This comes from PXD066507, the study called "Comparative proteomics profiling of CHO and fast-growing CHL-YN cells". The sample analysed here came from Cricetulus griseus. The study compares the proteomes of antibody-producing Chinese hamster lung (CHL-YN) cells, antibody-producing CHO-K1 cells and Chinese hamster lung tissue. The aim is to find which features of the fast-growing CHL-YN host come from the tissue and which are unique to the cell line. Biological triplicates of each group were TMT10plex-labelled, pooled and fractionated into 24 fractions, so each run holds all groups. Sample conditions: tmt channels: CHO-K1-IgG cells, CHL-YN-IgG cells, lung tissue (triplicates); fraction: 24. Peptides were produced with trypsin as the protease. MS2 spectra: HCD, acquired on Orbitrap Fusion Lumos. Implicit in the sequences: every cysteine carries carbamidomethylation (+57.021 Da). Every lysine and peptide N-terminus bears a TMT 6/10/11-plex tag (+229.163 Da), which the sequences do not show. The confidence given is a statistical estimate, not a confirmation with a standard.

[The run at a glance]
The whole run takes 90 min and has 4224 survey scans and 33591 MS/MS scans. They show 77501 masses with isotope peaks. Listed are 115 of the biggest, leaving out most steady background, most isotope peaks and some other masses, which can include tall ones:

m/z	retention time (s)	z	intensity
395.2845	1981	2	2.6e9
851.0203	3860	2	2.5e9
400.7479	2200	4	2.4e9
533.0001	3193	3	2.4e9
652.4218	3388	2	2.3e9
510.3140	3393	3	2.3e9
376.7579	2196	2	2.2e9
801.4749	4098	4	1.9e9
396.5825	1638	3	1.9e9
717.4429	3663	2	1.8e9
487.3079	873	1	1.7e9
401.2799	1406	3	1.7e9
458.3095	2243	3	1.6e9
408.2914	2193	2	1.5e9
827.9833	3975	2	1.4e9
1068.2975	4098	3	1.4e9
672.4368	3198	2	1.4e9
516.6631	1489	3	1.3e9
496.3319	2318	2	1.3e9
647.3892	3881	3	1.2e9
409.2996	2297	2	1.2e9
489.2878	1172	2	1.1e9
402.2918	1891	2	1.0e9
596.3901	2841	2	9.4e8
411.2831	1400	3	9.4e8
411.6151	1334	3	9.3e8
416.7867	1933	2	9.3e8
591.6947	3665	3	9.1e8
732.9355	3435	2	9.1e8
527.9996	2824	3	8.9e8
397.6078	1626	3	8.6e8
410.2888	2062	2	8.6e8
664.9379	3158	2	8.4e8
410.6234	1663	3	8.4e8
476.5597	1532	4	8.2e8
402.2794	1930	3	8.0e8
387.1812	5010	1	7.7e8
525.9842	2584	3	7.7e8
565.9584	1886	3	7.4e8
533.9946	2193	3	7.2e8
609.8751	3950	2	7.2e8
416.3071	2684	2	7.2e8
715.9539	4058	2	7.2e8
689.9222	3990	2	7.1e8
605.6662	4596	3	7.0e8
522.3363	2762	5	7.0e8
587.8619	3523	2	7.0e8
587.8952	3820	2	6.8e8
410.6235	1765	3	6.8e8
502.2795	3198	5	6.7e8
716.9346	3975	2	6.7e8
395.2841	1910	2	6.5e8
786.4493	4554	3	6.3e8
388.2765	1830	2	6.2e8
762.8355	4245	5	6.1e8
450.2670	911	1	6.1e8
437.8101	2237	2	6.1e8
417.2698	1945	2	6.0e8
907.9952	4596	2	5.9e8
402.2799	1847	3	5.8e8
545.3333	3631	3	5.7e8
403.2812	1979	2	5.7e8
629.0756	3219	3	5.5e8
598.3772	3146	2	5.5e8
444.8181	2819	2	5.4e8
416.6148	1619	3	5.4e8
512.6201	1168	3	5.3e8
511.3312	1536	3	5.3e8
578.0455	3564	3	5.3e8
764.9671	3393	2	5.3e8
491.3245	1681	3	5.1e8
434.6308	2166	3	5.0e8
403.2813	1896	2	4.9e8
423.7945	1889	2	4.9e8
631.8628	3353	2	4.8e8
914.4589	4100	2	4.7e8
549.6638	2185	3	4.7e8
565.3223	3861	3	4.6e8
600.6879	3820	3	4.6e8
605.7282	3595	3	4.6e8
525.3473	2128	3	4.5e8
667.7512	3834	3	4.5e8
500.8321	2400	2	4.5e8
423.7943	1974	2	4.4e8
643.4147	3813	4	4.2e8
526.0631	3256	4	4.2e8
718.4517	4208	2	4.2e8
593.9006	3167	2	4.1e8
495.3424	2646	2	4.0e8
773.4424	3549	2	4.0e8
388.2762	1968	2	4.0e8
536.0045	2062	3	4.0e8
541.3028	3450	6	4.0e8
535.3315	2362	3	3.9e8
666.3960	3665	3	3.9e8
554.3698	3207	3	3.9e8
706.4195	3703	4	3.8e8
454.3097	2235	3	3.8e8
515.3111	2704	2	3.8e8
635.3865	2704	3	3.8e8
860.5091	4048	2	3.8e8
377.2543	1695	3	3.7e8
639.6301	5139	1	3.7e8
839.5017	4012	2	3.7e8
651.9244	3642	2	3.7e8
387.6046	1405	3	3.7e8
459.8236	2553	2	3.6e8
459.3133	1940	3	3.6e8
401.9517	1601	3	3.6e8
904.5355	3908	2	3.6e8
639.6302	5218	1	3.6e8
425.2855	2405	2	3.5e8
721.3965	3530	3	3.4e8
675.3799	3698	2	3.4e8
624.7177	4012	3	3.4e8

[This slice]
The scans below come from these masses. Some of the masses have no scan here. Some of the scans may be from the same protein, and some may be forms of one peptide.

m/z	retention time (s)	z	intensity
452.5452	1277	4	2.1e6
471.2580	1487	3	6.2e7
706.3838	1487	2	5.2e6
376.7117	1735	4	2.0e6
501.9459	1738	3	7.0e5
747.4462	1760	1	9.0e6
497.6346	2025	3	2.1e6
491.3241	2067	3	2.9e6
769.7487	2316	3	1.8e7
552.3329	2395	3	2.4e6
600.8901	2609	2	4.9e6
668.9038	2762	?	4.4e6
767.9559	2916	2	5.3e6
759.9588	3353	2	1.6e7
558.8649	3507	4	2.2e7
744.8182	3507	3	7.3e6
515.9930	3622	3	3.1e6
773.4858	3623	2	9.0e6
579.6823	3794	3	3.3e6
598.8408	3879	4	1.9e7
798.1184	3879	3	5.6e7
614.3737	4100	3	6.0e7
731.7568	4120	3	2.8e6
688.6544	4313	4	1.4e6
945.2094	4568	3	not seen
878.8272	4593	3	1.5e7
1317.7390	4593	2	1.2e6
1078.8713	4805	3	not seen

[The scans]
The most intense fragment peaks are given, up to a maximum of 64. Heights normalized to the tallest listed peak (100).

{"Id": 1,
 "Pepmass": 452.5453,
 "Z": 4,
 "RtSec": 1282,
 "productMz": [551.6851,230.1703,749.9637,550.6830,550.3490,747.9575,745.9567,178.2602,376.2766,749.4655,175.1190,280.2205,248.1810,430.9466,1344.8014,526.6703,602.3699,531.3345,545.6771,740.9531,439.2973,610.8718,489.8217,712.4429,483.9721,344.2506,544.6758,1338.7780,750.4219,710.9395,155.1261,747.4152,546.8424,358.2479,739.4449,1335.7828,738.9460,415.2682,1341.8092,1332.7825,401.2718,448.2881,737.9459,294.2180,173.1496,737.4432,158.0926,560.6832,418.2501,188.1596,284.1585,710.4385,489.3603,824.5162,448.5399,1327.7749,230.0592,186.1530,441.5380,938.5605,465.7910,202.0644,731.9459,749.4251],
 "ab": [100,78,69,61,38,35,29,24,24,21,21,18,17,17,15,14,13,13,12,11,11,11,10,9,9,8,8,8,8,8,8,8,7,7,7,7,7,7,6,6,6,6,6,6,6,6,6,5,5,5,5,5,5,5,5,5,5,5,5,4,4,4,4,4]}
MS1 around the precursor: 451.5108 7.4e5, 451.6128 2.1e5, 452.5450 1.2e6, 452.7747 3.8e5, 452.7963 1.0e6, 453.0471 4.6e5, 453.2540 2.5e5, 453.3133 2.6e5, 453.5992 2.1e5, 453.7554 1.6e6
Peptide candidates:
- KQNTGSKK - probable, 90%
Peaks accounted for: {"230.1703": "intact tag", "294.2180": "b1++", "358.2479": "b2++", "376.2766": "y1+", "415.2682": "b3++", "439.2973": "y4++", "448.2881": "precursor-NH3++++", "448.5399": "precursor-NH3++++ isotope", "465.7910": "b4++", "489.8217": "y5++", "546.8424": "y6++", "610.8718": "y7++"}

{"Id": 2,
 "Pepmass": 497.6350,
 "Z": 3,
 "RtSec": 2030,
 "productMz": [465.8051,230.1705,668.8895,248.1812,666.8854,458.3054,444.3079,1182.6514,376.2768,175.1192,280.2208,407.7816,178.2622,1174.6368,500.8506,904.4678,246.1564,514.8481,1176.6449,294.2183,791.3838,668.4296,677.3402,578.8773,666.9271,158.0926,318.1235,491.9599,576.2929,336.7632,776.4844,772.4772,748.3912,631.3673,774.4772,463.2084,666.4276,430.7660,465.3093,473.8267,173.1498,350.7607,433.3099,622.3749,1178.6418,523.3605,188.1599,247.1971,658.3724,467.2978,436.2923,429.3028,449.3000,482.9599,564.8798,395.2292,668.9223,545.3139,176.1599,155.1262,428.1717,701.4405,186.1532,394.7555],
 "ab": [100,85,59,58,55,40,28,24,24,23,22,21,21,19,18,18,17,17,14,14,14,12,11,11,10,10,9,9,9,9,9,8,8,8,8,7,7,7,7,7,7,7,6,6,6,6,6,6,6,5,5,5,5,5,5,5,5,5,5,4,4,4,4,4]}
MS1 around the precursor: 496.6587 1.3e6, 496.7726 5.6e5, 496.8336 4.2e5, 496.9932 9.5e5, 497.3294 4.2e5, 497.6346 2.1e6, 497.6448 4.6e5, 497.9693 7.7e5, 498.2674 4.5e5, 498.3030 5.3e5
Peptide candidates:
- KLNTIQCR - secure, 99%
Peaks accounted for: {"158.0926": "y1-NH3+", "175.1192": "y1+", "230.1705": "intact tag", "294.2183": "b1++", "318.1235": "y2-NH3+", "350.7607": "b2++", "407.7816": "b3++", "449.3000": "b4-H2O++", "458.3054": "b4++", "463.2084": "y3+", "491.9599": "precursor-NH3+++", "514.8481": "b5++", "576.2929": "y4+", "578.8773": "b6++", "677.3402": "y5+", "791.3838": "y6+", "904.4678": "y7+"}

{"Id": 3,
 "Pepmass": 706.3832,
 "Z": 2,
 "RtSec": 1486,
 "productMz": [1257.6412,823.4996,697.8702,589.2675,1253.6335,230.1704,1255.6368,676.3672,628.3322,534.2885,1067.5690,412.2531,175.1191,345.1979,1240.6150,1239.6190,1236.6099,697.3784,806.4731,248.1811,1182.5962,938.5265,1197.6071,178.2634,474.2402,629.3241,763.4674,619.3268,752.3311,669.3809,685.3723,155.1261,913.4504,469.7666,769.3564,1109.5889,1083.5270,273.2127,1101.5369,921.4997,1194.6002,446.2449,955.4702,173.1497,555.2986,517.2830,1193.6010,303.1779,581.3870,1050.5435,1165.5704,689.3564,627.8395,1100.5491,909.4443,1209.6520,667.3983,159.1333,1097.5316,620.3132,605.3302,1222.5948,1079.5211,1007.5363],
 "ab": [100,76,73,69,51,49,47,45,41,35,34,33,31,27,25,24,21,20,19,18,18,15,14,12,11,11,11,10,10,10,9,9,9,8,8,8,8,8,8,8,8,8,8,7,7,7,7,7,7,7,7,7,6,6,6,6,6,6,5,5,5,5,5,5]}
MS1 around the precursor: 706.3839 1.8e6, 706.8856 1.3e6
Peptide candidates:
- DEDYKQR - secure, 99%
Peaks accounted for: {"175.1191": "y1+", "230.1704": "intact tag", "303.1779": "y2+", "345.1979": "b1+", "412.2531": "y4++", "446.2449": "a2+", "469.7666": "y5++", "474.2402": "b2+", "534.2885": "y6++", "555.2986": "b5++", "589.2675": "b3+", "619.3268": "b6++", "697.3784": "precursor-H2O++", "697.8702": "precursor-NH3++", "752.3311": "b4+", "806.4731": "y4-NH3+", "823.4996": "y4+", "921.4997": "y5-NH3+", "938.5265": "y5+", "1050.5435": "y6-NH3+", "1067.5690": "y6+", "1109.5889": "b5+"}

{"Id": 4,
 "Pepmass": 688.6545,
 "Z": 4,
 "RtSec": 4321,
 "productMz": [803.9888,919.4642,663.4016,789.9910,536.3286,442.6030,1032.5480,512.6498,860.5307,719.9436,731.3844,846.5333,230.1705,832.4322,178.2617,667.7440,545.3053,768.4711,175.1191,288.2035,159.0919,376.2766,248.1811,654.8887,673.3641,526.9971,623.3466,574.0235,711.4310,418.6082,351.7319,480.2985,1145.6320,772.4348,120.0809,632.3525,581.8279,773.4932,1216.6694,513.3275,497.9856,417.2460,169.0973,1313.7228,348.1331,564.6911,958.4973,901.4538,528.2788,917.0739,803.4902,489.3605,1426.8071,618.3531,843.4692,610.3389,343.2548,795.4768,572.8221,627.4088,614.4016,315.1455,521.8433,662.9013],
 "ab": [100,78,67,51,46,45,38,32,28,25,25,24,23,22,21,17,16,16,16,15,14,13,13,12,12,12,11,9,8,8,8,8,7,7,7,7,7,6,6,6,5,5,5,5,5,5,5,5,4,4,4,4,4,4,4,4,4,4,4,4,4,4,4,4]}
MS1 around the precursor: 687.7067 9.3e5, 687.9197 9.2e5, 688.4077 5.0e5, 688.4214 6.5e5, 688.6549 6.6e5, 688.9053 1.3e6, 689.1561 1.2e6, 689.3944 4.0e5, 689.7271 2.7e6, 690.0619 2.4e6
Peptide candidates:
- KGELRPADLPAIISTWQELR - secure, 99%
Peaks accounted for: {"159.0919": "W immonium", "169.0973": "PA internal", "175.1191": "y1+", "230.1705": "intact tag", "288.2035": "y2+", "315.1455": "WQ internal", "417.2460": "y3+", "442.6030": "b8+++", "480.2985": "b9+++", "512.6498": "b10+++", "513.3275": "b5-NH3++", "521.8433": "b5++", "528.2788": "y4-NH3+", "536.3286": "b11+++", "545.3053": "y4+", "574.0235": "b12+++", "654.8887": "b8-NH3++", "663.4016": "b8++", "711.4310": "b9-NH3++", "719.9436": "b9++", "731.3844": "y5+", "768.4711": "b10++", "773.4932": "b3+", "795.4768": "b11-NH3++", "803.9888": "b11++", "832.4322": "y6+", "860.5307": "b12++", "901.4538": "y7-H2O+", "917.0739": "b13++", "919.4642": "y7+", "1032.5480": "y8+", "1145.6320": "y9+", "1216.6694": "y10+", "1313.7228": "y11+", "1426.8071": "y12+"}

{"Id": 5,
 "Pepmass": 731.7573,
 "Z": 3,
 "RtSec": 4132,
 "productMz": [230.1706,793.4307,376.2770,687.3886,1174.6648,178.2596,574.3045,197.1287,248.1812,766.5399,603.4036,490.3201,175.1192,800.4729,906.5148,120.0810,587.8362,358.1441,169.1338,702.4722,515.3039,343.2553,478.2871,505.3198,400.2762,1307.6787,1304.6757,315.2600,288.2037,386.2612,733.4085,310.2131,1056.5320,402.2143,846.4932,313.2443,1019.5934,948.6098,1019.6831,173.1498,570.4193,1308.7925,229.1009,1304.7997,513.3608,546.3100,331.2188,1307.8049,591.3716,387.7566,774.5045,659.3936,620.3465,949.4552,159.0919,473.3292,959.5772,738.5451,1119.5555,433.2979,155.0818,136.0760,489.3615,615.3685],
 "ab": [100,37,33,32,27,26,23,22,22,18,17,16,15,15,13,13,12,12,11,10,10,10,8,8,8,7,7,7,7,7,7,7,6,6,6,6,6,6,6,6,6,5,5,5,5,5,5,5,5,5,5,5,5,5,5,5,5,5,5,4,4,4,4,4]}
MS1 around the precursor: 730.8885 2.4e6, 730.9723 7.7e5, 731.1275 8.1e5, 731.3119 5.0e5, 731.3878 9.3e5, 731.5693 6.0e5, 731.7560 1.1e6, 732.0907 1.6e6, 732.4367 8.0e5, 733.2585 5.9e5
Peptide candidates:
- TFISDLLPSTDKELR - secure, 99%
Peaks accounted for: {"120.0810": "F immonium", "175.1192": "y1+", "230.1706": "intact tag", "288.2037": "y2+", "331.2188": "b1+", "387.7566": "y4++", "478.2871": "b2+", "587.8362": "y8++", "591.3716": "b3+", "774.5045": "y4+", "793.4307": "b5+", "906.5148": "b6+", "1019.5934": "b7+", "1174.6648": "y8+"}
Further peaks fit a co-eluting peptide: GLDFALLQK (2+, m/z 731.96): y1+ 376.2770, b2+ 400.2762, b3+ 515.3039, b5+ 733.4085, b6+ 846.4932, y6+ 948.6098, b7+ 959.5772

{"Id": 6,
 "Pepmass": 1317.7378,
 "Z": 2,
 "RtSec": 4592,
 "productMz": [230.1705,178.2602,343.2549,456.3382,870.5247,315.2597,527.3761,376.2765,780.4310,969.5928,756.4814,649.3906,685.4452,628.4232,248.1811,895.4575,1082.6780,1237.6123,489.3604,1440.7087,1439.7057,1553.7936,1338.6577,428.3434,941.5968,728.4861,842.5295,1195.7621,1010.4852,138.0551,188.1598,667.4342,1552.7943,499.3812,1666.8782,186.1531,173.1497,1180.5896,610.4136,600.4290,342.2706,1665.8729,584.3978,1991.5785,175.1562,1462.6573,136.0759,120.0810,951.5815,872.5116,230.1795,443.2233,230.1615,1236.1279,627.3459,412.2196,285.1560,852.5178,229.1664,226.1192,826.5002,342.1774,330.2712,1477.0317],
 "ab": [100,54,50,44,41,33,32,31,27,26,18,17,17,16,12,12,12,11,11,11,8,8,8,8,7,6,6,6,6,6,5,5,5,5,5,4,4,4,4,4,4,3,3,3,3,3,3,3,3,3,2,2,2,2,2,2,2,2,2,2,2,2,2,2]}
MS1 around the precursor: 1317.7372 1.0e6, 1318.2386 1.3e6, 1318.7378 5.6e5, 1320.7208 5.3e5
Peptide candidates:
- ILATGANVILTTGGIDDMCLK - secure, 99%
Peaks accounted for: {"230.1705": "intact tag", "285.1560": "ANV internal", "315.2597": "a1+", "342.1774": "GANV internal", "343.2549": "b1+", "376.2765": "y1+", "428.3434": "a2+", "456.3382": "b2+", "489.3604": "y2+", "499.3812": "a3+", "527.3761": "b3+", "600.4290": "a4+", "610.4136": "b4-H2O+", "628.4232": "b4+", "649.3906": "y3+", "667.4342": "b5-H2O+", "685.4452": "b5+", "728.4861": "a6+", "756.4814": "b6+", "780.4310": "y4+", "842.5295": "a7+", "852.5178": "b7-H2O+", "870.5247": "b7+", "895.4575": "y5+", "941.5968": "a8+", "951.5815": "b8-H2O+", "969.5928": "b8+", "1010.4852": "y6+", "1082.6780": "b9+", "1180.5896": "y8+", "1195.7621": "b10+", "1237.6123": "y9+", "1338.6577": "y10+", "1439.7057": "y11+", "1440.7087": "y11+ isotope", "1552.7943": "y12+", "1553.7936": "y12+ isotope", "1665.8729": "y13+", "1666.8782": "y13+ isotope"}

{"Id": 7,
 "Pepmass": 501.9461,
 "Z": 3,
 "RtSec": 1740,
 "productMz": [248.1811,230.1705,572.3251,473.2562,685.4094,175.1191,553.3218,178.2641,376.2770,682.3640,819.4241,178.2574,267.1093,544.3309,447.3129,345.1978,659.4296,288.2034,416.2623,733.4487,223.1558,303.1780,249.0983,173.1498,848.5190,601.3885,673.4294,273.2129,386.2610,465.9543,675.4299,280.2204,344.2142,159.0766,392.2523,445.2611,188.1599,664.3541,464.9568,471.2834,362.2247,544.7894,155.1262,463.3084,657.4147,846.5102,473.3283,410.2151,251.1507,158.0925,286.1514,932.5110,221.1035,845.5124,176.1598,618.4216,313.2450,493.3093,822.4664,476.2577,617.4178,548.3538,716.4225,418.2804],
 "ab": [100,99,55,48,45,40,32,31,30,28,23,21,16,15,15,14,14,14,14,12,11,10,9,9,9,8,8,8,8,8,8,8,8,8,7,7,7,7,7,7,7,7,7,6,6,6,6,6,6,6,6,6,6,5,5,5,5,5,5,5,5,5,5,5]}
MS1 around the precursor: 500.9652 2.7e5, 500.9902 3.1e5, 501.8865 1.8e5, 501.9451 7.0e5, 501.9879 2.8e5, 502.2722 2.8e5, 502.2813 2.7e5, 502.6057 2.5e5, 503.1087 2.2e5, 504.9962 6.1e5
Peptide candidates:
- DQVLHEHIQR - secure, 99%
Peaks accounted for: {"158.0925": "y1-NH3+", "175.1191": "y1+", "230.1705": "intact tag", "286.1514": "y2-NH3+", "303.1780": "y2+", "345.1978": "b1+", "410.2151": "y6++", "416.2623": "y3+", "445.2611": "a2+", "473.2562": "b2+", "476.2577": "b6++", "544.3309": "a3+", "544.7894": "b7++", "553.3218": "y4+", "572.3251": "b3+", "657.4147": "a4+", "664.3541": "y5-H2O+", "682.3640": "y5+", "685.4094": "b4+", "819.4241": "y6+", "822.4664": "b5+", "932.5110": "y7+"}

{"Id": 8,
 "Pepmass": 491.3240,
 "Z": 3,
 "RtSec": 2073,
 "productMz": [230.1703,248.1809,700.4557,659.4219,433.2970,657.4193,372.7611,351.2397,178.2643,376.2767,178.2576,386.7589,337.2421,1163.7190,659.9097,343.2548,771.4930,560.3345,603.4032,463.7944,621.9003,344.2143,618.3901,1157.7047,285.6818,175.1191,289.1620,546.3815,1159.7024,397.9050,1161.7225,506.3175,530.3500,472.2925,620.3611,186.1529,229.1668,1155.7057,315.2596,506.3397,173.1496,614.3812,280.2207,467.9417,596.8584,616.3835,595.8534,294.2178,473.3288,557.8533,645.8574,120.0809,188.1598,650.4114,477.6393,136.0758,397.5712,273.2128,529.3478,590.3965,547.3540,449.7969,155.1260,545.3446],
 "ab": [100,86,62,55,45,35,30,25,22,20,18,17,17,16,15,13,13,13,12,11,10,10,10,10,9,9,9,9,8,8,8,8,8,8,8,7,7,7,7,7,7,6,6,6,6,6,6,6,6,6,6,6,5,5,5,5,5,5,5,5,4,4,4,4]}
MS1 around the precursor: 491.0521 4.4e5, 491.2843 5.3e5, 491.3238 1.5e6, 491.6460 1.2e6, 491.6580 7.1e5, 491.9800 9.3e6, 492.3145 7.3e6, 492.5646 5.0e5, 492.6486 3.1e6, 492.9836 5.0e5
Peptide candidates:
- NKAPGLGK - secure, 99%
Peaks accounted for: {"230.1703": "intact tag", "344.2143": "b1+", "351.2397": "b2++", "376.2767": "y1+", "386.7589": "b3++", "433.2970": "y2+", "463.7944": "b5++", "546.3815": "y3+", "603.4032": "y4+", "700.4557": "y5+", "771.4930": "y6+"}

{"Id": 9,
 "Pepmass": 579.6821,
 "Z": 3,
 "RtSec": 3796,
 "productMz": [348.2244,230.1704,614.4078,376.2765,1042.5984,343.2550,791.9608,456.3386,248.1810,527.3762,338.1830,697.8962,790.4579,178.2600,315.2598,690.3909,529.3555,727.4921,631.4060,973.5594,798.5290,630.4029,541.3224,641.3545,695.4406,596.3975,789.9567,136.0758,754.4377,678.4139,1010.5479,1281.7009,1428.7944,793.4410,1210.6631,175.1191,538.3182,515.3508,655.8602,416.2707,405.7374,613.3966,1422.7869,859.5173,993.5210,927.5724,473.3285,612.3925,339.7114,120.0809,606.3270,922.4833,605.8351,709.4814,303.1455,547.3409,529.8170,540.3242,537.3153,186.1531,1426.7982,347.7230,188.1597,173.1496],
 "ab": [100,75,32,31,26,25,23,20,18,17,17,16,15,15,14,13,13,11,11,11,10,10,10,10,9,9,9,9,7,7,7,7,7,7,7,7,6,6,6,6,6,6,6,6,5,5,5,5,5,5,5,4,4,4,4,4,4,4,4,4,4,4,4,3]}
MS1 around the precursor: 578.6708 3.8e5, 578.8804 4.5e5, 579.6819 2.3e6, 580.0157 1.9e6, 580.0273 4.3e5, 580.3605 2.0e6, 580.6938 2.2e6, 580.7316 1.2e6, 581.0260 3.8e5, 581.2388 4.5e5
Peptide candidates:
- LLASIAEDYRK - secure, 99%
Peaks accounted for: {"136.0758": "Y immonium", "230.1704": "intact tag", "315.2598": "a1+", "339.7114": "y3-NH3++", "343.2550": "b1+", "348.2244": "y3++", "376.2765": "y1+", "405.7374": "y4++", "456.3386": "b2+", "515.3508": "y2-NH3+", "527.3762": "b3+", "596.3975": "b4-H2O+", "605.8351": "y8++", "614.4078": "b4+", "641.3545": "y9++", "678.4139": "y3-NH3+", "695.4406": "y3+", "697.8962": "y10++", "709.4814": "b5-H2O+", "727.4921": "b5+", "793.4410": "y4-NH3+", "798.5290": "b6+", "922.4833": "y5-NH3+", "927.5724": "b7+", "993.5210": "y6-NH3+", "1010.5479": "y6+", "1042.5984": "b8+", "1210.6631": "y8+", "1281.7009": "y9+"}

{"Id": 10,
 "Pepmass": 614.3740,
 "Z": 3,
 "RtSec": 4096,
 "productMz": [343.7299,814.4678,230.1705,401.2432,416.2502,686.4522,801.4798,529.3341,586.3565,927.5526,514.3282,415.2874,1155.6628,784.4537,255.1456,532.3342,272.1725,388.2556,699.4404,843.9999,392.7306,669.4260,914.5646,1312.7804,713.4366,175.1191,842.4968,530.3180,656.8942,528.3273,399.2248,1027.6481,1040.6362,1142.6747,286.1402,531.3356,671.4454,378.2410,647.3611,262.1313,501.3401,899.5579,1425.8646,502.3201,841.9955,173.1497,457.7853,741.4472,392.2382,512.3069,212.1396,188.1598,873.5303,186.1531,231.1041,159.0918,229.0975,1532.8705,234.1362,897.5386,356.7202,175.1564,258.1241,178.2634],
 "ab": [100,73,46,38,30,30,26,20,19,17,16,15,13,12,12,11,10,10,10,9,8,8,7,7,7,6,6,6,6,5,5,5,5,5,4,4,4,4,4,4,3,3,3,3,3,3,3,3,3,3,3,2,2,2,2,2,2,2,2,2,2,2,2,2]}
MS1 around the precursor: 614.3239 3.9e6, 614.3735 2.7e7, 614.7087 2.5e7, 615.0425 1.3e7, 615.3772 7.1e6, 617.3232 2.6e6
Peptide candidates:
- WIGLDLIN(deam)GKPR - secure, 99%
Peaks accounted for: {"159.0918": "W immonium", "175.1191": "y1+", "230.1705": "intact tag", "255.1456": "y2-NH3+", "272.1725": "y2+", "286.1402": "GLD internal", "343.7299": "y4++", "388.2556": "a1+", "392.7306": "y5-NH3++", "399.2248": "IGLD internal", "401.2432": "y5++", "415.2874": "GK internal", "416.2502": "b1+", "457.7853": "y6++", "501.3401": "a2+", "514.3282": "y7++", "529.3341": "b2+", "530.3180": "N(deam)GK internal", "586.3565": "b3+", "656.8942": "y10++", "669.4260": "y4-NH3+", "671.4454": "a4+", "686.4522": "y4+", "699.4404": "b4+", "713.4366": "y11++", "784.4537": "y5-NH3+", "801.4798": "y5+", "814.4678": "b5+", "897.5386": "y6-NH3+", "899.5579": "a6+", "914.5646": "y6+", "927.5526": "b6+", "1027.6481": "y7+", "1040.6362": "b7+", "1142.6747": "y8+", "1155.6628": "b8+", "1312.7804": "y10+", "1425.8646": "y11+"}

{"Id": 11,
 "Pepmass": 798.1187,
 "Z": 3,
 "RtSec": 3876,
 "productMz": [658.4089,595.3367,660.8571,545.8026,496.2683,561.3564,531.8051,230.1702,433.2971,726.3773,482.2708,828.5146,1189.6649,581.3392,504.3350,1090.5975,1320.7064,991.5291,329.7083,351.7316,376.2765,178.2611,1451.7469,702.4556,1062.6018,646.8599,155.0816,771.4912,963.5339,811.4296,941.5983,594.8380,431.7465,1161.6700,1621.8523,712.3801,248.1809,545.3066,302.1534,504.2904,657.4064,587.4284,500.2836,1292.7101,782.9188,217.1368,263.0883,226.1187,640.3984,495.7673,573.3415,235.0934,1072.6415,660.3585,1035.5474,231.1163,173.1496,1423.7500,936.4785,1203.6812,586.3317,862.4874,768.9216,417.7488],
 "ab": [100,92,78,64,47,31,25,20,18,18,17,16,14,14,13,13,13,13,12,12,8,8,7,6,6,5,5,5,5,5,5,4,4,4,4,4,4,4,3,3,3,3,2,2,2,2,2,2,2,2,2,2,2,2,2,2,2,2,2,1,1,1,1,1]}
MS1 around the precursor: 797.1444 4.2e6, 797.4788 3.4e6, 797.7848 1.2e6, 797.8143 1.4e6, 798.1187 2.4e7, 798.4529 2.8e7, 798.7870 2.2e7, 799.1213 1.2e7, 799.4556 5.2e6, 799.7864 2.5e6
Peptide candidates:
- KDCEVVMMIGLPGAGK - secure, 99%
Peaks accounted for: {"155.0816": "PG internal", "226.1187": "PGA internal", "230.1702": "intact tag", "231.1163": "VM internal", "235.0934": "MM-CO internal", "263.0883": "MM internal", "302.1534": "MIG internal", "329.7083": "y5++", "351.7316": "b2++", "376.2765": "y1+", "431.7465": "b3++", "433.2971": "y2+", "496.2683": "b4++", "504.3350": "y3+", "545.8026": "b5++", "561.3564": "y4+", "586.3317": "b6-H2O++", "587.4284": "b1+", "595.3367": "b6++", "658.4089": "y5+", "660.8571": "b7++", "702.4556": "b2+", "726.3773": "b8++", "771.4912": "y6+", "782.9188": "b9++", "811.4296": "b10++", "828.5146": "y7+", "862.4874": "b3+", "941.5983": "y8+", "963.5339": "a4+", "991.5291": "b4+", "1062.6018": "a5+", "1072.6415": "y9+", "1090.5975": "b5+", "1161.6700": "a6+", "1189.6649": "b6+", "1203.6812": "y10+", "1292.7101": "a7+", "1320.7064": "b7+", "1423.7500": "a8+", "1451.7469": "b8+", "1621.8523": "b10+"}

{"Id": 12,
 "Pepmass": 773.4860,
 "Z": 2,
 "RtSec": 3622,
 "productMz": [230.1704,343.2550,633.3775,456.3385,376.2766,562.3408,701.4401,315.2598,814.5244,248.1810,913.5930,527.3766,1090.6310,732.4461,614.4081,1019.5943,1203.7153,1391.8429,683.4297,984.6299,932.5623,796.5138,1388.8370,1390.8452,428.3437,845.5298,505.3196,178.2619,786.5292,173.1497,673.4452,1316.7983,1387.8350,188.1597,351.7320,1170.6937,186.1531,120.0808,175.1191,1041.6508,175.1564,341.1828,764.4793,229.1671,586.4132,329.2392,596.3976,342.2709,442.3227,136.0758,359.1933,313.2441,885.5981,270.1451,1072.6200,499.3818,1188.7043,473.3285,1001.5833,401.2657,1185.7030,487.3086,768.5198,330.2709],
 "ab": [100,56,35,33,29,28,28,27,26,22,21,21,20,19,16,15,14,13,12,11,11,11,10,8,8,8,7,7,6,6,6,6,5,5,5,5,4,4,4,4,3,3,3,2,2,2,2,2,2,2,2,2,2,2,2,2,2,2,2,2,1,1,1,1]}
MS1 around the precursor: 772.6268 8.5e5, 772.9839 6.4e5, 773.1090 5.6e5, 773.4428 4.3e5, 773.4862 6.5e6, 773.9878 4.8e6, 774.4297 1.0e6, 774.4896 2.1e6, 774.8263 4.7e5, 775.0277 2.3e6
Peptide candidates:
- LIASSLVAGEK - secure, 99%
Peaks accounted for: {"230.1704": "intact tag", "315.2598": "a1+", "343.2550": "b1+", "359.1933": "IASS internal", "376.2766": "y1+", "428.3437": "a2+", "456.3385": "b2+", "487.3086": "y2-H2O+", "499.3818": "a3+", "505.3196": "y2+", "527.3766": "b3+", "562.3408": "y3+", "586.4132": "a4+", "596.3976": "b4-H2O+", "614.4081": "b4+", "633.3775": "y4+", "673.4452": "a5+", "683.4297": "b5-H2O+", "701.4401": "b5+", "732.4461": "y5+", "764.4793": "precursor-H2O++", "786.5292": "a6+", "796.5138": "b6-H2O+", "814.5244": "b6+", "845.5298": "y6+", "885.5981": "a7+", "913.5930": "b7+", "932.5623": "y7+", "984.6299": "b8+", "1001.5833": "y8-H2O+", "1019.5943": "y8+", "1041.6508": "b9+", "1072.6200": "y9-H2O+", "1090.6310": "y9+", "1170.6937": "b10+", "1185.7030": "y10-H2O+", "1203.7153": "y10+"}

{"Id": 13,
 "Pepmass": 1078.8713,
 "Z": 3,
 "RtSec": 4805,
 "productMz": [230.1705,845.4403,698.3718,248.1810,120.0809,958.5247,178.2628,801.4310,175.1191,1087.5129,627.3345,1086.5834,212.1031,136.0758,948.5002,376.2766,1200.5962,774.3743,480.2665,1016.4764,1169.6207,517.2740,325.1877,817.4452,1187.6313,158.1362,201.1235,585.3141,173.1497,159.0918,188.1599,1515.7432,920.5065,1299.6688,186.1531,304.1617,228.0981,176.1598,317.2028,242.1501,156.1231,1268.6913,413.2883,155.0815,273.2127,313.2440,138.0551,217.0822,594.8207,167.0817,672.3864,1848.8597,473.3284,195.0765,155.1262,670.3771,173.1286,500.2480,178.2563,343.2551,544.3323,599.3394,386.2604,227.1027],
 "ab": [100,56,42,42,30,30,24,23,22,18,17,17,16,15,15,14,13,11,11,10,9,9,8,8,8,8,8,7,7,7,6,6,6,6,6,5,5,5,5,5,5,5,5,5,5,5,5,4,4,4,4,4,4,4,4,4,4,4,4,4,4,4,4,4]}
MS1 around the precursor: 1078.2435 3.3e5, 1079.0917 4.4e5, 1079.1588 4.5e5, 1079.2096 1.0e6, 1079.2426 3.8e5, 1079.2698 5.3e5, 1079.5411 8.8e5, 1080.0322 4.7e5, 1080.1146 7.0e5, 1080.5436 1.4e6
Peptide candidates:
- SYFAFLQTVTGSGMSEVIANQGAENVER - secure, 99%
Peaks accounted for: {"120.0809": "F immonium", "136.0758": "Y immonium", "173.1286": "TV-CO internal", "175.1191": "y1+", "201.1235": "TV internal", "217.0822": "SE internal", "230.1705": "intact tag", "242.1501": "LQ internal", "304.1617": "y2+", "317.2028": "b1+", "480.2665": "b2+", "500.2480": "y4-NH3+", "517.2740": "y4+", "599.3394": "a3+", "627.3345": "b3+", "670.3771": "a4+", "698.3718": "b4+", "774.3743": "y7+", "817.4452": "a5+", "845.4403": "b5+", "958.5247": "b6+", "1016.4764": "y9+", "1086.5834": "b7+", "1087.5129": "y10+", "1169.6207": "b8-H2O+", "1187.6313": "b8+", "1200.5962": "y11+", "1268.6913": "b9-H2O+", "1299.6688": "y12+", "1515.7432": "y14+"}

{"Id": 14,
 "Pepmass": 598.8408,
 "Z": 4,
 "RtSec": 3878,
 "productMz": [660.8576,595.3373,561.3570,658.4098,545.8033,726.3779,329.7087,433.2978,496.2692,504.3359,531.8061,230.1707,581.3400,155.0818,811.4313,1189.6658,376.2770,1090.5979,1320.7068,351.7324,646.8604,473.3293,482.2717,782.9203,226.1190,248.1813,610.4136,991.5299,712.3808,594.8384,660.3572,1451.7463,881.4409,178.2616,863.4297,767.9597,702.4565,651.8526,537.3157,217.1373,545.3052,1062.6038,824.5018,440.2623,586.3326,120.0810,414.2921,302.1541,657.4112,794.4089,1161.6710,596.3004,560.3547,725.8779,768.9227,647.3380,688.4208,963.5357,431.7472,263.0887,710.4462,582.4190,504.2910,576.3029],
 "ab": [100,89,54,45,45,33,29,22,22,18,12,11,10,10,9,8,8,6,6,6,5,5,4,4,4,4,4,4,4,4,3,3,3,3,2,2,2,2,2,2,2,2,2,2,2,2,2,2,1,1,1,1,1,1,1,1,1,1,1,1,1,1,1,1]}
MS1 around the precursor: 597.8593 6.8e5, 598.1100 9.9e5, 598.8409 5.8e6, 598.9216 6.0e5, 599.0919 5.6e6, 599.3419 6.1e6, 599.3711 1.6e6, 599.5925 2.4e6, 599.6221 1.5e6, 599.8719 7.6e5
The same neutral mass as scan 11, in a different charge state and at about the same time. Recurring here: that scan's b9++, b10++, y1+, y2+, y3+, y4+, y5+ and y5++.
Peptide candidates:
- KDCEVVMMIGLPGAGK - secure, 99%
Peaks accounted for: {"155.0818": "PG internal", "226.1190": "PGA internal", "230.1707": "intact tag", "263.0887": "MM internal", "302.1541": "MIG internal", "329.7087": "y5++", "351.7324": "b2++", "376.2770": "y1+", "431.7472": "b3++", "433.2978": "y2+", "496.2692": "b4++", "504.3359": "y3+", "545.8033": "b5++", "561.3570": "y4+", "586.3326": "b6-H2O++", "595.3373": "b6++", "651.8526": "b7-H2O++", "658.4098": "y5+", "660.8576": "b7++", "702.4565": "b2+", "726.3779": "b8++", "782.9203": "b9++", "811.4313": "b10++", "963.5357": "a4+", "991.5299": "b4+", "1062.6038": "a5+", "1090.5979": "b5+", "1161.6710": "a6+", "1189.6658": "b6+", "1320.7068": "b7+", "1451.7463": "b8+"}

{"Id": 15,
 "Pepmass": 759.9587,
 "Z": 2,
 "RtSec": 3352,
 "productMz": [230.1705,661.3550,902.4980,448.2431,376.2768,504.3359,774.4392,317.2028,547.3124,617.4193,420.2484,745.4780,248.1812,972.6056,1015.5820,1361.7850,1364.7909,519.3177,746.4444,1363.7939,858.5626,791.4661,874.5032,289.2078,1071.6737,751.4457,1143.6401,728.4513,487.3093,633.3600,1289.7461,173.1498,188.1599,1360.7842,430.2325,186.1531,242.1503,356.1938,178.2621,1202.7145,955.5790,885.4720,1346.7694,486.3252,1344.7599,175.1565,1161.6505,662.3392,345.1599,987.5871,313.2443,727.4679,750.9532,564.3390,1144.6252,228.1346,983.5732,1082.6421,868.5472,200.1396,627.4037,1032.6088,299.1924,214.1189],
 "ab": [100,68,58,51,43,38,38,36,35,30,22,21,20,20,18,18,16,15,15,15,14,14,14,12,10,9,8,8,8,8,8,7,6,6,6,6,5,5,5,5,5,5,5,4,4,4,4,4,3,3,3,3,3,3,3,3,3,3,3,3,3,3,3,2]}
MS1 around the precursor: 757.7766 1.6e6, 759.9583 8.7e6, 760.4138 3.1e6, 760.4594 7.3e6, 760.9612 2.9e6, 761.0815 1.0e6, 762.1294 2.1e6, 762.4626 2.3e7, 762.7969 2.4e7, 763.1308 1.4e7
Peptide candidates:
- SMVNLQIQK - secure, 99%
Peaks accounted for: {"200.1396": "NL-CO internal", "214.1189": "VN internal", "228.1346": "NL internal", "230.1705": "intact tag", "242.1503": "LQ internal", "289.2078": "a1+", "317.2028": "b1+", "345.1599": "MVN internal", "356.1938": "NLQ internal", "376.2768": "y1+", "420.2484": "a2+", "430.2325": "b2-H2O+", "448.2431": "b2+", "486.3252": "y2-H2O+", "487.3093": "y2-NH3+", "504.3359": "y2+", "519.3177": "a3+", "547.3124": "b3+", "617.4193": "y3+", "633.3600": "a4+", "661.3550": "b4+", "727.4679": "y4-H2O+", "728.4513": "y4-NH3+", "745.4780": "y4+", "746.4444": "a5+", "750.9532": "precursor-H2O++", "751.4457": "precursor-NH3++", "774.4392": "b5+", "858.5626": "y5+", "874.5032": "a6+", "885.4720": "b6-NH3+", "902.4980": "b6+", "955.5790": "y6-NH3+", "972.6056": "y6+", "987.5871": "a7+", "1015.5820": "b7+", "1071.6737": "y7+", "1143.6401": "b8+", "1202.7145": "y8+"}

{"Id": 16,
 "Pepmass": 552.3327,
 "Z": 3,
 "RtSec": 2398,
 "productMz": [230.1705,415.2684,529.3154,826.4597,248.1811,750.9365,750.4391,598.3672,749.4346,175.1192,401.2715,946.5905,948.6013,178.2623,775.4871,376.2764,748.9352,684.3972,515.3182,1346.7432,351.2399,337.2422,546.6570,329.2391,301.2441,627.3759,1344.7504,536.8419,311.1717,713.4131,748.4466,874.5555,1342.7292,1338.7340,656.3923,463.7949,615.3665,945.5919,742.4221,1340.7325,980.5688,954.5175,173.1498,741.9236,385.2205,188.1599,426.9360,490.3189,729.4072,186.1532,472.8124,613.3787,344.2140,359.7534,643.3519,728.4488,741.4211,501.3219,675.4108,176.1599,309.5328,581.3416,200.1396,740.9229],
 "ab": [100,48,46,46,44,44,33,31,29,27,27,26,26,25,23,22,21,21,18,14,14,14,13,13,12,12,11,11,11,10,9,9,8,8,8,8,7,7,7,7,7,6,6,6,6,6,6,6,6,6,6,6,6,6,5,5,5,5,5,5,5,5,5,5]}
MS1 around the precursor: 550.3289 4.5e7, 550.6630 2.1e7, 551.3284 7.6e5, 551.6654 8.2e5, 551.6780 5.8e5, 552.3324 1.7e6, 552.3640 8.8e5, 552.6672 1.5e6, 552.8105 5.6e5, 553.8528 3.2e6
Peptide candidates:
- NKQPMPVNIR - secure, 99%
Peaks accounted for: {"175.1192": "y1+", "230.1705": "intact tag", "311.1717": "PVN internal", "344.2140": "b1+", "351.2399": "b2++", "385.2205": "y3-NH3+", "415.2684": "b3++", "463.7949": "b4++", "529.3154": "b5++", "546.6570": "precursor-NH3+++", "581.3416": "y5-NH3+", "598.3672": "y5+", "627.3759": "b7++", "656.3923": "y9++", "684.3972": "b8++", "729.4072": "y6+", "826.4597": "y7+", "954.5175": "y8+"}

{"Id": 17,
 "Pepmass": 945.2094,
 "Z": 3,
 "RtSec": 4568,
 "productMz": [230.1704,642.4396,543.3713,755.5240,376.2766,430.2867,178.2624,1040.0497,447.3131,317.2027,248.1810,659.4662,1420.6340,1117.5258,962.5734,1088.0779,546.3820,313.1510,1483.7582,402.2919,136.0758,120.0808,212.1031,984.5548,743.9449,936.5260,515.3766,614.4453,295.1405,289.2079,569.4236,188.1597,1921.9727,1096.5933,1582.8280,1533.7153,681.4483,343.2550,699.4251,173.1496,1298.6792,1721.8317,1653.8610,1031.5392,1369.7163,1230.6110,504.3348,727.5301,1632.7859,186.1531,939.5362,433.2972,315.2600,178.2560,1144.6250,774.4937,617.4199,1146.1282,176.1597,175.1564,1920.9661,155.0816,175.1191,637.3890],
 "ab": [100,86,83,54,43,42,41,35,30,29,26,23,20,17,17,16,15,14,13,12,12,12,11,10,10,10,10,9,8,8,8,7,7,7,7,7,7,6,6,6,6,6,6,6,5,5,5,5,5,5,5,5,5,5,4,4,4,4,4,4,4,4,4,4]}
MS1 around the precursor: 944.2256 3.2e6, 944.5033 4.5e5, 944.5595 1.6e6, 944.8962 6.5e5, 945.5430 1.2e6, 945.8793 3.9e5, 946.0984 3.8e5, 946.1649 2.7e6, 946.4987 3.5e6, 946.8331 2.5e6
Peptide candidates:
- SLLVIPNTLAVNAAQDSTDLVAK + a sodium ion in place of a proton (+21.982 Da) (site open) - probable, 90%
Peaks accounted for: {"212.1031": "PN internal", "230.1704": "intact tag", "289.2079": "a1+", "295.1405": "PNT-H2O internal", "313.1510": "PNT internal", "317.2027": "b1+", "376.2766": "y1+", "402.2919": "a2+", "430.2867": "b2+", "447.3131": "y2+", "515.3766": "a3+", "543.3713": "b3+", "546.3820": "y3+", "614.4453": "a4+", "642.4396": "b4+", "659.4662": "y4+", "727.5301": "a5+", "755.5240": "b5+", "774.4937": "y5+", "939.5362": "precursor-NH3+++", "962.5734": "y7+", "1031.5392": "y18-NH3++", "1040.0497": "y18++", "1088.0779": "y19-NH3++", "1096.5933": "y19++", "1146.1282": "y20++", "1298.6792": "y10+", "1369.7163": "y11+", "1483.7582": "y12+", "1582.8280": "y13+", "1653.8610": "y14+"}

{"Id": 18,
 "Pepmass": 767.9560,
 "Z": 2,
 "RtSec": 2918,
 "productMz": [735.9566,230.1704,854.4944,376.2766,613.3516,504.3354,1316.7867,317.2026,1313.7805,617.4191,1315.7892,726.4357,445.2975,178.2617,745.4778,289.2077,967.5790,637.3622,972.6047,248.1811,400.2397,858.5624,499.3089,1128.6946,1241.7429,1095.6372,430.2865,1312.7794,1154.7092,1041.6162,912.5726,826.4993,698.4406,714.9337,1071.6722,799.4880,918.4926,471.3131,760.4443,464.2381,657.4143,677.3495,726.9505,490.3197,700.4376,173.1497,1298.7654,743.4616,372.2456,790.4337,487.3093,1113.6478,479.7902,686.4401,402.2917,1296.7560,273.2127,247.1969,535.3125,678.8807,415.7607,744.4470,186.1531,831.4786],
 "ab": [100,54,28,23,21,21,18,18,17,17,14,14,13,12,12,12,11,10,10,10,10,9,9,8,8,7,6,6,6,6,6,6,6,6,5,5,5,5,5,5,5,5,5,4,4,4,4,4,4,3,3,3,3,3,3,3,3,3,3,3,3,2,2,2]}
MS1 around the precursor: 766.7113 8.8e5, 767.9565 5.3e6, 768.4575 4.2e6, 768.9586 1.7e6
Against scan 15, this peptide measures about 15.99 Da heavier. The peaks in common include scan 15's b1+, y1+, y2+, y3+, y4+, y5+, y6+ and y7+. Shifted by that mass: scan 15's b2+ to 464.2381, b4+ to 677.3495, b5+ to 790.4337, b6+ to 918.4926.
Peptide candidates:
- SM(ox)VNLQIQK - secure, 99%
Peaks accounted for: {"230.1704": "intact tag", "289.2077": "a1+", "317.2026": "b1+", "376.2766": "y1+", "400.2397": "b2-CH4SO+", "464.2381": "b2+", "487.3093": "y2-NH3+", "499.3089": "b3-CH4SO+", "504.3354": "y2+", "535.3125": "a3+", "613.3516": "b4-CH4SO+", "617.4191": "y3+", "677.3495": "b4+", "726.4357": "b5-CH4SO+", "735.9566": "precursor-CH4SO++", "745.4778": "y4+", "790.4337": "b5+", "854.4944": "b6-CH4SO+", "858.5624": "y5+", "918.4926": "b6+", "967.5790": "b7-CH4SO+", "972.6047": "y6+", "1071.6722": "y7+", "1095.6372": "b8-CH4SO+", "1154.7092": "y8-CH4SO+"}

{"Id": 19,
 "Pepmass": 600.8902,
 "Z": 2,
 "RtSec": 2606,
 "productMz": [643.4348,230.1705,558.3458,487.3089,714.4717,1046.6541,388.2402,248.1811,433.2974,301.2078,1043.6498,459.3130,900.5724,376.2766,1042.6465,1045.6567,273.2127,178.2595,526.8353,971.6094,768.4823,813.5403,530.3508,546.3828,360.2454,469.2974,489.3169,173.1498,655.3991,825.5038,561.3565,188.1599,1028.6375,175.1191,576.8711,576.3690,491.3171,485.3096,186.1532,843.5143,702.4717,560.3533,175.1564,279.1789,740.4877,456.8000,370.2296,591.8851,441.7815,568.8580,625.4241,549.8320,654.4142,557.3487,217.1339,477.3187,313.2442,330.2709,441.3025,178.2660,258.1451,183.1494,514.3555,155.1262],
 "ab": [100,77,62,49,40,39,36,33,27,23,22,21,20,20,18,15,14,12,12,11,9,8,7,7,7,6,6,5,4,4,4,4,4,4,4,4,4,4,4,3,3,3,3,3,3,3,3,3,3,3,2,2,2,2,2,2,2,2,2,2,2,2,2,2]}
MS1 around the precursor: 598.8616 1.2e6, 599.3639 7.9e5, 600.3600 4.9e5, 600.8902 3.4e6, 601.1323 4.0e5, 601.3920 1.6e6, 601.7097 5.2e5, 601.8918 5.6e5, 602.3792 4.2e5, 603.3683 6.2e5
Peptide candidates:
- ASVAPLGK - secure, 99%
Peaks accounted for: {"230.1705": "intact tag", "258.1451": "SVA internal", "273.2127": "a1+", "301.2078": "b1+", "360.2454": "a2+", "370.2296": "b2-H2O+", "376.2766": "y1+", "388.2402": "b2+", "433.2974": "y2+", "441.7815": "y7-H2O++", "459.3130": "a3+", "469.2974": "b3-H2O+", "487.3089": "b3+", "530.3508": "a4+", "546.3828": "y3+", "558.3458": "b4+", "591.8851": "precursor-H2O++", "625.4241": "y4-H2O+", "643.4348": "y4+", "655.3991": "b5+", "714.4717": "y5+", "740.4877": "a6+", "768.4823": "b6+", "813.5403": "y6+", "825.5038": "b7+", "900.5724": "y7+"}

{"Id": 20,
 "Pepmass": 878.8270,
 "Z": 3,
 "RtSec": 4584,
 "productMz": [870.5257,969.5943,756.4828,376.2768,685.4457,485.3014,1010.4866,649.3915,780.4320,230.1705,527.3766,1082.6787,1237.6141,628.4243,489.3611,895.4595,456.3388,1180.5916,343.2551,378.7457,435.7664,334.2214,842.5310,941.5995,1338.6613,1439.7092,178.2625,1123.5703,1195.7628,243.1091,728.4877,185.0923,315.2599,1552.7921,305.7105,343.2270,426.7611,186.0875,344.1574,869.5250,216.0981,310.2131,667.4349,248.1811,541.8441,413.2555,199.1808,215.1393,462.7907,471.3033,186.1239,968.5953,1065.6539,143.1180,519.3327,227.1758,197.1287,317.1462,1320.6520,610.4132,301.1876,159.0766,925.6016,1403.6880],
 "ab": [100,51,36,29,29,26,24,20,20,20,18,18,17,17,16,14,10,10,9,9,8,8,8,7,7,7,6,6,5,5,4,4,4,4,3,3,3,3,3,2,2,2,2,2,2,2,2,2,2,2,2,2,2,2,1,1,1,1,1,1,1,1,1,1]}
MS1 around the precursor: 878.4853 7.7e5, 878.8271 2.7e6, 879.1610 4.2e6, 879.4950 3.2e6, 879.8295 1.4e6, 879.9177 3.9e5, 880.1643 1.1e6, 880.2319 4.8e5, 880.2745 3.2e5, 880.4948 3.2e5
The same neutral mass as scan 6, at another charge and at about the same time. Recurring here: scan 6's y4+, y5+, y6+, y8+, y9+, y10+, y11+ and y12+.
Peptide candidates:
- ILATGANVILTTGGIDDMCLK - secure, 99%
Peaks accounted for: {"159.0766": "TG internal", "186.0875": "AN internal", "197.1287": "LT-H2O internal", "199.1808": "IL-CO internal", "215.1393": "LT internal", "216.0981": "TGG internal", "227.1758": "IL internal", "230.1705": "intact tag", "243.1091": "GAN internal", "315.2599": "a1+", "317.1462": "TTGG internal", "343.2551": "b1+", "344.1574": "TGAN internal", "376.2768": "y1+", "456.3388": "b2+", "489.3611": "y2+", "527.3766": "b3+", "610.4132": "b4-H2O+", "628.4243": "b4+", "649.3915": "y3+", "667.4349": "b5-H2O+", "685.4457": "b5+", "728.4877": "a6+", "756.4828": "b6+", "780.4320": "y4+", "842.5310": "a7+", "870.5257": "b7+", "895.4595": "y5+", "941.5995": "a8+", "969.5943": "b8+", "1010.4866": "y6+", "1065.6539": "b9-NH3+", "1082.6787": "b9+", "1123.5703": "y7+", "1180.5916": "y8+", "1195.7628": "b10+", "1237.6141": "y9+", "1320.6520": "y10-H2O+", "1338.6613": "y10+", "1439.7092": "y11+", "1552.7921": "y12+"}

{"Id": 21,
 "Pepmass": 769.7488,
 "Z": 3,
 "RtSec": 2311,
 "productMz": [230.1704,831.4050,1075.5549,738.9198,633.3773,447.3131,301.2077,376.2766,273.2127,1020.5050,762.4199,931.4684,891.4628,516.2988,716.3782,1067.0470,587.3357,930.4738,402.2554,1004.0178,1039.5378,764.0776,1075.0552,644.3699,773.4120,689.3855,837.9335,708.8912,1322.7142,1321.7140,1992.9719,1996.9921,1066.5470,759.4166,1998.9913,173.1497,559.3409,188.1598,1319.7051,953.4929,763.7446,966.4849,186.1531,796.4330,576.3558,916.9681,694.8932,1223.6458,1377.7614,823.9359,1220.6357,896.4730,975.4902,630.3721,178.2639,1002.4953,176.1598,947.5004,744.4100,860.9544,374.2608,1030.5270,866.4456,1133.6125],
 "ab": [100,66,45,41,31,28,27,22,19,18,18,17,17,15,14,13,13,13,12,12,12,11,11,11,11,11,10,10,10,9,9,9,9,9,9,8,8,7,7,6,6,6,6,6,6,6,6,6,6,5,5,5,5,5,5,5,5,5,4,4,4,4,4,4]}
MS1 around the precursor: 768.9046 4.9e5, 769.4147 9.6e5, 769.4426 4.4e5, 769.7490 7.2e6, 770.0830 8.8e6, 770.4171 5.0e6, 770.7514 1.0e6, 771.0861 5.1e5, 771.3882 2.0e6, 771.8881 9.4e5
Peptide candidates:
- ATNAEDVKEEEGEAK - secure, 99%
Peaks accounted for: {"230.1704": "intact tag", "273.2127": "a1+", "301.2077": "b1+", "374.2608": "a2+", "376.2766": "y1+", "402.2554": "b2+", "447.3131": "y2+", "516.2988": "b3+", "559.3409": "a4+", "576.3558": "y3+", "587.3357": "b4+", "633.3773": "y4+", "644.3699": "b8++", "689.3855": "y8++", "708.8912": "b9++", "716.3782": "b5+", "738.9198": "y9++", "744.4100": "y5-H2O+", "762.4199": "y5+", "763.7446": "precursor-H2O+++", "764.0776": "precursor-NH3+++", "773.4120": "b10++", "796.4330": "y10++", "831.4050": "b6+", "837.9335": "b11++", "860.9544": "y11++", "866.4456": "b12++", "891.4628": "y6+", "896.4730": "y12++", "930.4738": "b7+", "953.4929": "y13++", "966.4849": "b14++", "1002.4953": "y7-H2O+", "1004.0178": "y14++", "1020.5050": "y7+", "1377.7614": "y8+"}

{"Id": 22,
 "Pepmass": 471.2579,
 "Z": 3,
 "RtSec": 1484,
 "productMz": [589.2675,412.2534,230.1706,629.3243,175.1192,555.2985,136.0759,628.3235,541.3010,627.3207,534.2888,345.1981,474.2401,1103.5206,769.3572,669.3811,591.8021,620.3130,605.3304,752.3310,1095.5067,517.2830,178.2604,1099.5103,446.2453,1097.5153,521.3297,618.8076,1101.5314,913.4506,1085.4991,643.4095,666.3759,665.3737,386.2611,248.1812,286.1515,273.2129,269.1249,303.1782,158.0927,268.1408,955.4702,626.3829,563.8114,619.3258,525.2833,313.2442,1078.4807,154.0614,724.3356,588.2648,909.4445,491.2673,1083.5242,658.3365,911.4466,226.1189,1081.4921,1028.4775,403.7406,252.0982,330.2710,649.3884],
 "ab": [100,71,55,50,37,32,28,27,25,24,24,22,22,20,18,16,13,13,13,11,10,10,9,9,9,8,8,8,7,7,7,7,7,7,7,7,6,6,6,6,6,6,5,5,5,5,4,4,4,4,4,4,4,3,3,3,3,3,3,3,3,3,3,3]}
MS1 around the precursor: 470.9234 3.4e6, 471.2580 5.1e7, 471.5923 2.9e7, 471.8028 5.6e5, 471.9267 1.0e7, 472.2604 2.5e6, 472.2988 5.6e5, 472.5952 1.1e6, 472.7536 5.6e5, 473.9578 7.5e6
The same neutral mass as scan 3, in a different charge state and at about the same time. Recurring here: scan 3's b3+, b4+, b5++, b6++, y1+, y2+, y4++ and y6++.
Peptide candidates:
- DEDYKQR - secure, 99%
Peaks accounted for: {"136.0759": "Y immonium", "158.0927": "y1-NH3+", "175.1192": "y1+", "230.1706": "intact tag", "286.1515": "y2-NH3+", "303.1782": "y2+", "345.1981": "b1+", "403.7406": "y4-NH3++", "412.2534": "y4++", "446.2453": "a2+", "474.2401": "b2+", "521.3297": "YK internal", "525.2833": "y6-H2O++", "534.2888": "y6++", "555.2985": "b5++", "589.2675": "b3+", "619.3258": "b6++", "643.4095": "y3-NH3+", "649.3884": "YKQ internal", "724.3356": "a4+", "752.3310": "b4+"}

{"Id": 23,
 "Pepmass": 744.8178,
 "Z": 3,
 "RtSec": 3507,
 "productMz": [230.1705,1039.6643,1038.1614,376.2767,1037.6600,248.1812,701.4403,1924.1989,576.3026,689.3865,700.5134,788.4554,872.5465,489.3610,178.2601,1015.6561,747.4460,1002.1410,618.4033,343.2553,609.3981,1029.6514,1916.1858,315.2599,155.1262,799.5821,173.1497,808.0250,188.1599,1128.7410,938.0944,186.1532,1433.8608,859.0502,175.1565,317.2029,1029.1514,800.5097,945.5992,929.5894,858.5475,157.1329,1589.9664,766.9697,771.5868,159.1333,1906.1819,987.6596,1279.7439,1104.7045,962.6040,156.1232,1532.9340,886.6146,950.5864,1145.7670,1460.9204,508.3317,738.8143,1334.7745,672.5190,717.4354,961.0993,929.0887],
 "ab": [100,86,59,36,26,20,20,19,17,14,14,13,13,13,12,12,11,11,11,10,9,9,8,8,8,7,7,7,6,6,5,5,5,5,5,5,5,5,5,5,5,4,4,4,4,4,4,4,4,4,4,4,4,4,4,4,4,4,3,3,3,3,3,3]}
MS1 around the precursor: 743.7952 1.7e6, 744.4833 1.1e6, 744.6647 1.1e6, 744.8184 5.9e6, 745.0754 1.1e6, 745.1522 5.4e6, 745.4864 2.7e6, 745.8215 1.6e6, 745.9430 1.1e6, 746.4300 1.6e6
Peptide candidates:
- LKVSELKEELK - secure, 99%
Peaks accounted for: {"230.1705": "intact tag", "315.2599": "a1+", "343.2553": "b1+", "376.2767": "y1+", "489.3610": "y2+", "508.3317": "b5++", "609.3981": "y6++", "618.4033": "y3+", "672.5190": "a2+", "700.5134": "b2+", "717.4354": "y8++", "738.8143": "precursor-H2O+++", "747.4460": "y4+", "766.9697": "y9++", "771.5868": "a3+", "799.5821": "b3+", "808.0250": "b8++", "872.5465": "b9++", "886.6146": "b4+", "929.0887": "b10++", "929.5894": "b10++ isotope", "945.5992": "y10++", "987.6596": "a5+", "1015.6561": "b5+", "1104.7045": "y5+", "1128.7410": "b6+", "1433.8608": "y8+", "1532.9340": "y9+"}

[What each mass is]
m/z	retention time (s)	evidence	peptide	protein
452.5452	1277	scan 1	KQNTGSKK	Hnrnpu
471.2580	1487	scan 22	DEDYKQR	Hnrnpu
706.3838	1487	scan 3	DEDYKQR	Hnrnpu
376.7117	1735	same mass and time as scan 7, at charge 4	DQVLHEHIQR	Gapvd1
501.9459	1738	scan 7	DQVLHEHIQR	Gapvd1
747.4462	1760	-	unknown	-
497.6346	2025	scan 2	KLNTIQCR	Heatr3
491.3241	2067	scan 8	NKAPGLGK	Birc6
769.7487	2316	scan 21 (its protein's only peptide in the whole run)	ATNAEDVKEEEGEAK	Plcb3 (rests on one peptide)
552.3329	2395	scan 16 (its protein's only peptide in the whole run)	NKQPMPVNIR	Chtop (rests on one peptide)
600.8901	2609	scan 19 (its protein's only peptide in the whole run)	ASVAPLGK	Ebp (rests on one peptide)
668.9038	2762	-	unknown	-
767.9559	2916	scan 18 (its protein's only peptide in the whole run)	SM(ox)VNLQIQK	CDGSH iron-sulfur domain-containing protein 2 (G3H4L8) (rests on one peptide)
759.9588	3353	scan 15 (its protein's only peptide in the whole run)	SMVNLQIQK	CDGSH iron-sulfur domain-containing protein 2 (G3H4L8) (rests on one peptide)
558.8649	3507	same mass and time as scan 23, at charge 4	LKVSELKEELK	Hnrnpu
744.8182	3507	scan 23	LKVSELKEELK	Hnrnpu
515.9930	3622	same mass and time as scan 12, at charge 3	LIASSLVAGEK	Gapvd1
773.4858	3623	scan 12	LIASSLVAGEK	Gapvd1
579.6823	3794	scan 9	LLASIAEDYRK	Gapvd1
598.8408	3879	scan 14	KDCEVVMMIGLPGAGK	Hnrnpu
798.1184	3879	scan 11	KDCEVVMMIGLPGAGK	Hnrnpu
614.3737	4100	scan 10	WIGLDLIN(deam)GKPR	TCP1
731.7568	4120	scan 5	TFISDLLPSTDKELR	Heatr3
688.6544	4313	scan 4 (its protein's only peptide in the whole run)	KGELRPADLPAIISTWQELR	Sars2 (rests on one peptide)
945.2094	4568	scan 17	SLLVIPNTLAVNAAQDSTDLVAK with a sodium ion in place of a proton (+21.982 Da) (unlocalised)	TCP1
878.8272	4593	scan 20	ILATGANVILTTGGIDDMCLK	TCP1
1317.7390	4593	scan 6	ILATGANVILTTGGIDDMCLK	TCP1
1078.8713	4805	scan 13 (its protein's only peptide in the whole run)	SYFAFLQTVTGSGMSEVIANQGAENVER	Xpot (rests on one peptide)

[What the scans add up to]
- Scans 1, 3, 11, 14, 22 and 23: 4 peptides of Heterogeneous nuclear ribonucleoprotein U (Hnrnpu, A0A8C2MNN1). These scans cover residues 11-21, 469-484, 584-590 and 656-663 of its 798 residues.
- Scans 2 and 5: 2 peptides of HEAT repeat-containing protein 3 (Heatr3, A0A8C2N3W2). These scans cover residues 340-354 and 458-465 of its 680 residues.
- Scans 6, 10, 17 and 20: 3 peptides of T-complex protein 1 subunit alpha (TCP1, P18279). These scans cover residues 278-298, 444-466 and 485-496 of its 556 residues.
- Scans 7, 9 and 12: 3 peptides of GTPase-activating protein and VPS9 domain-containing protein 1 (Gapvd1, A0A8C2QG51). These scans cover residues 109-119, 1206-1216 and 1348-1357 of its 1485 residues.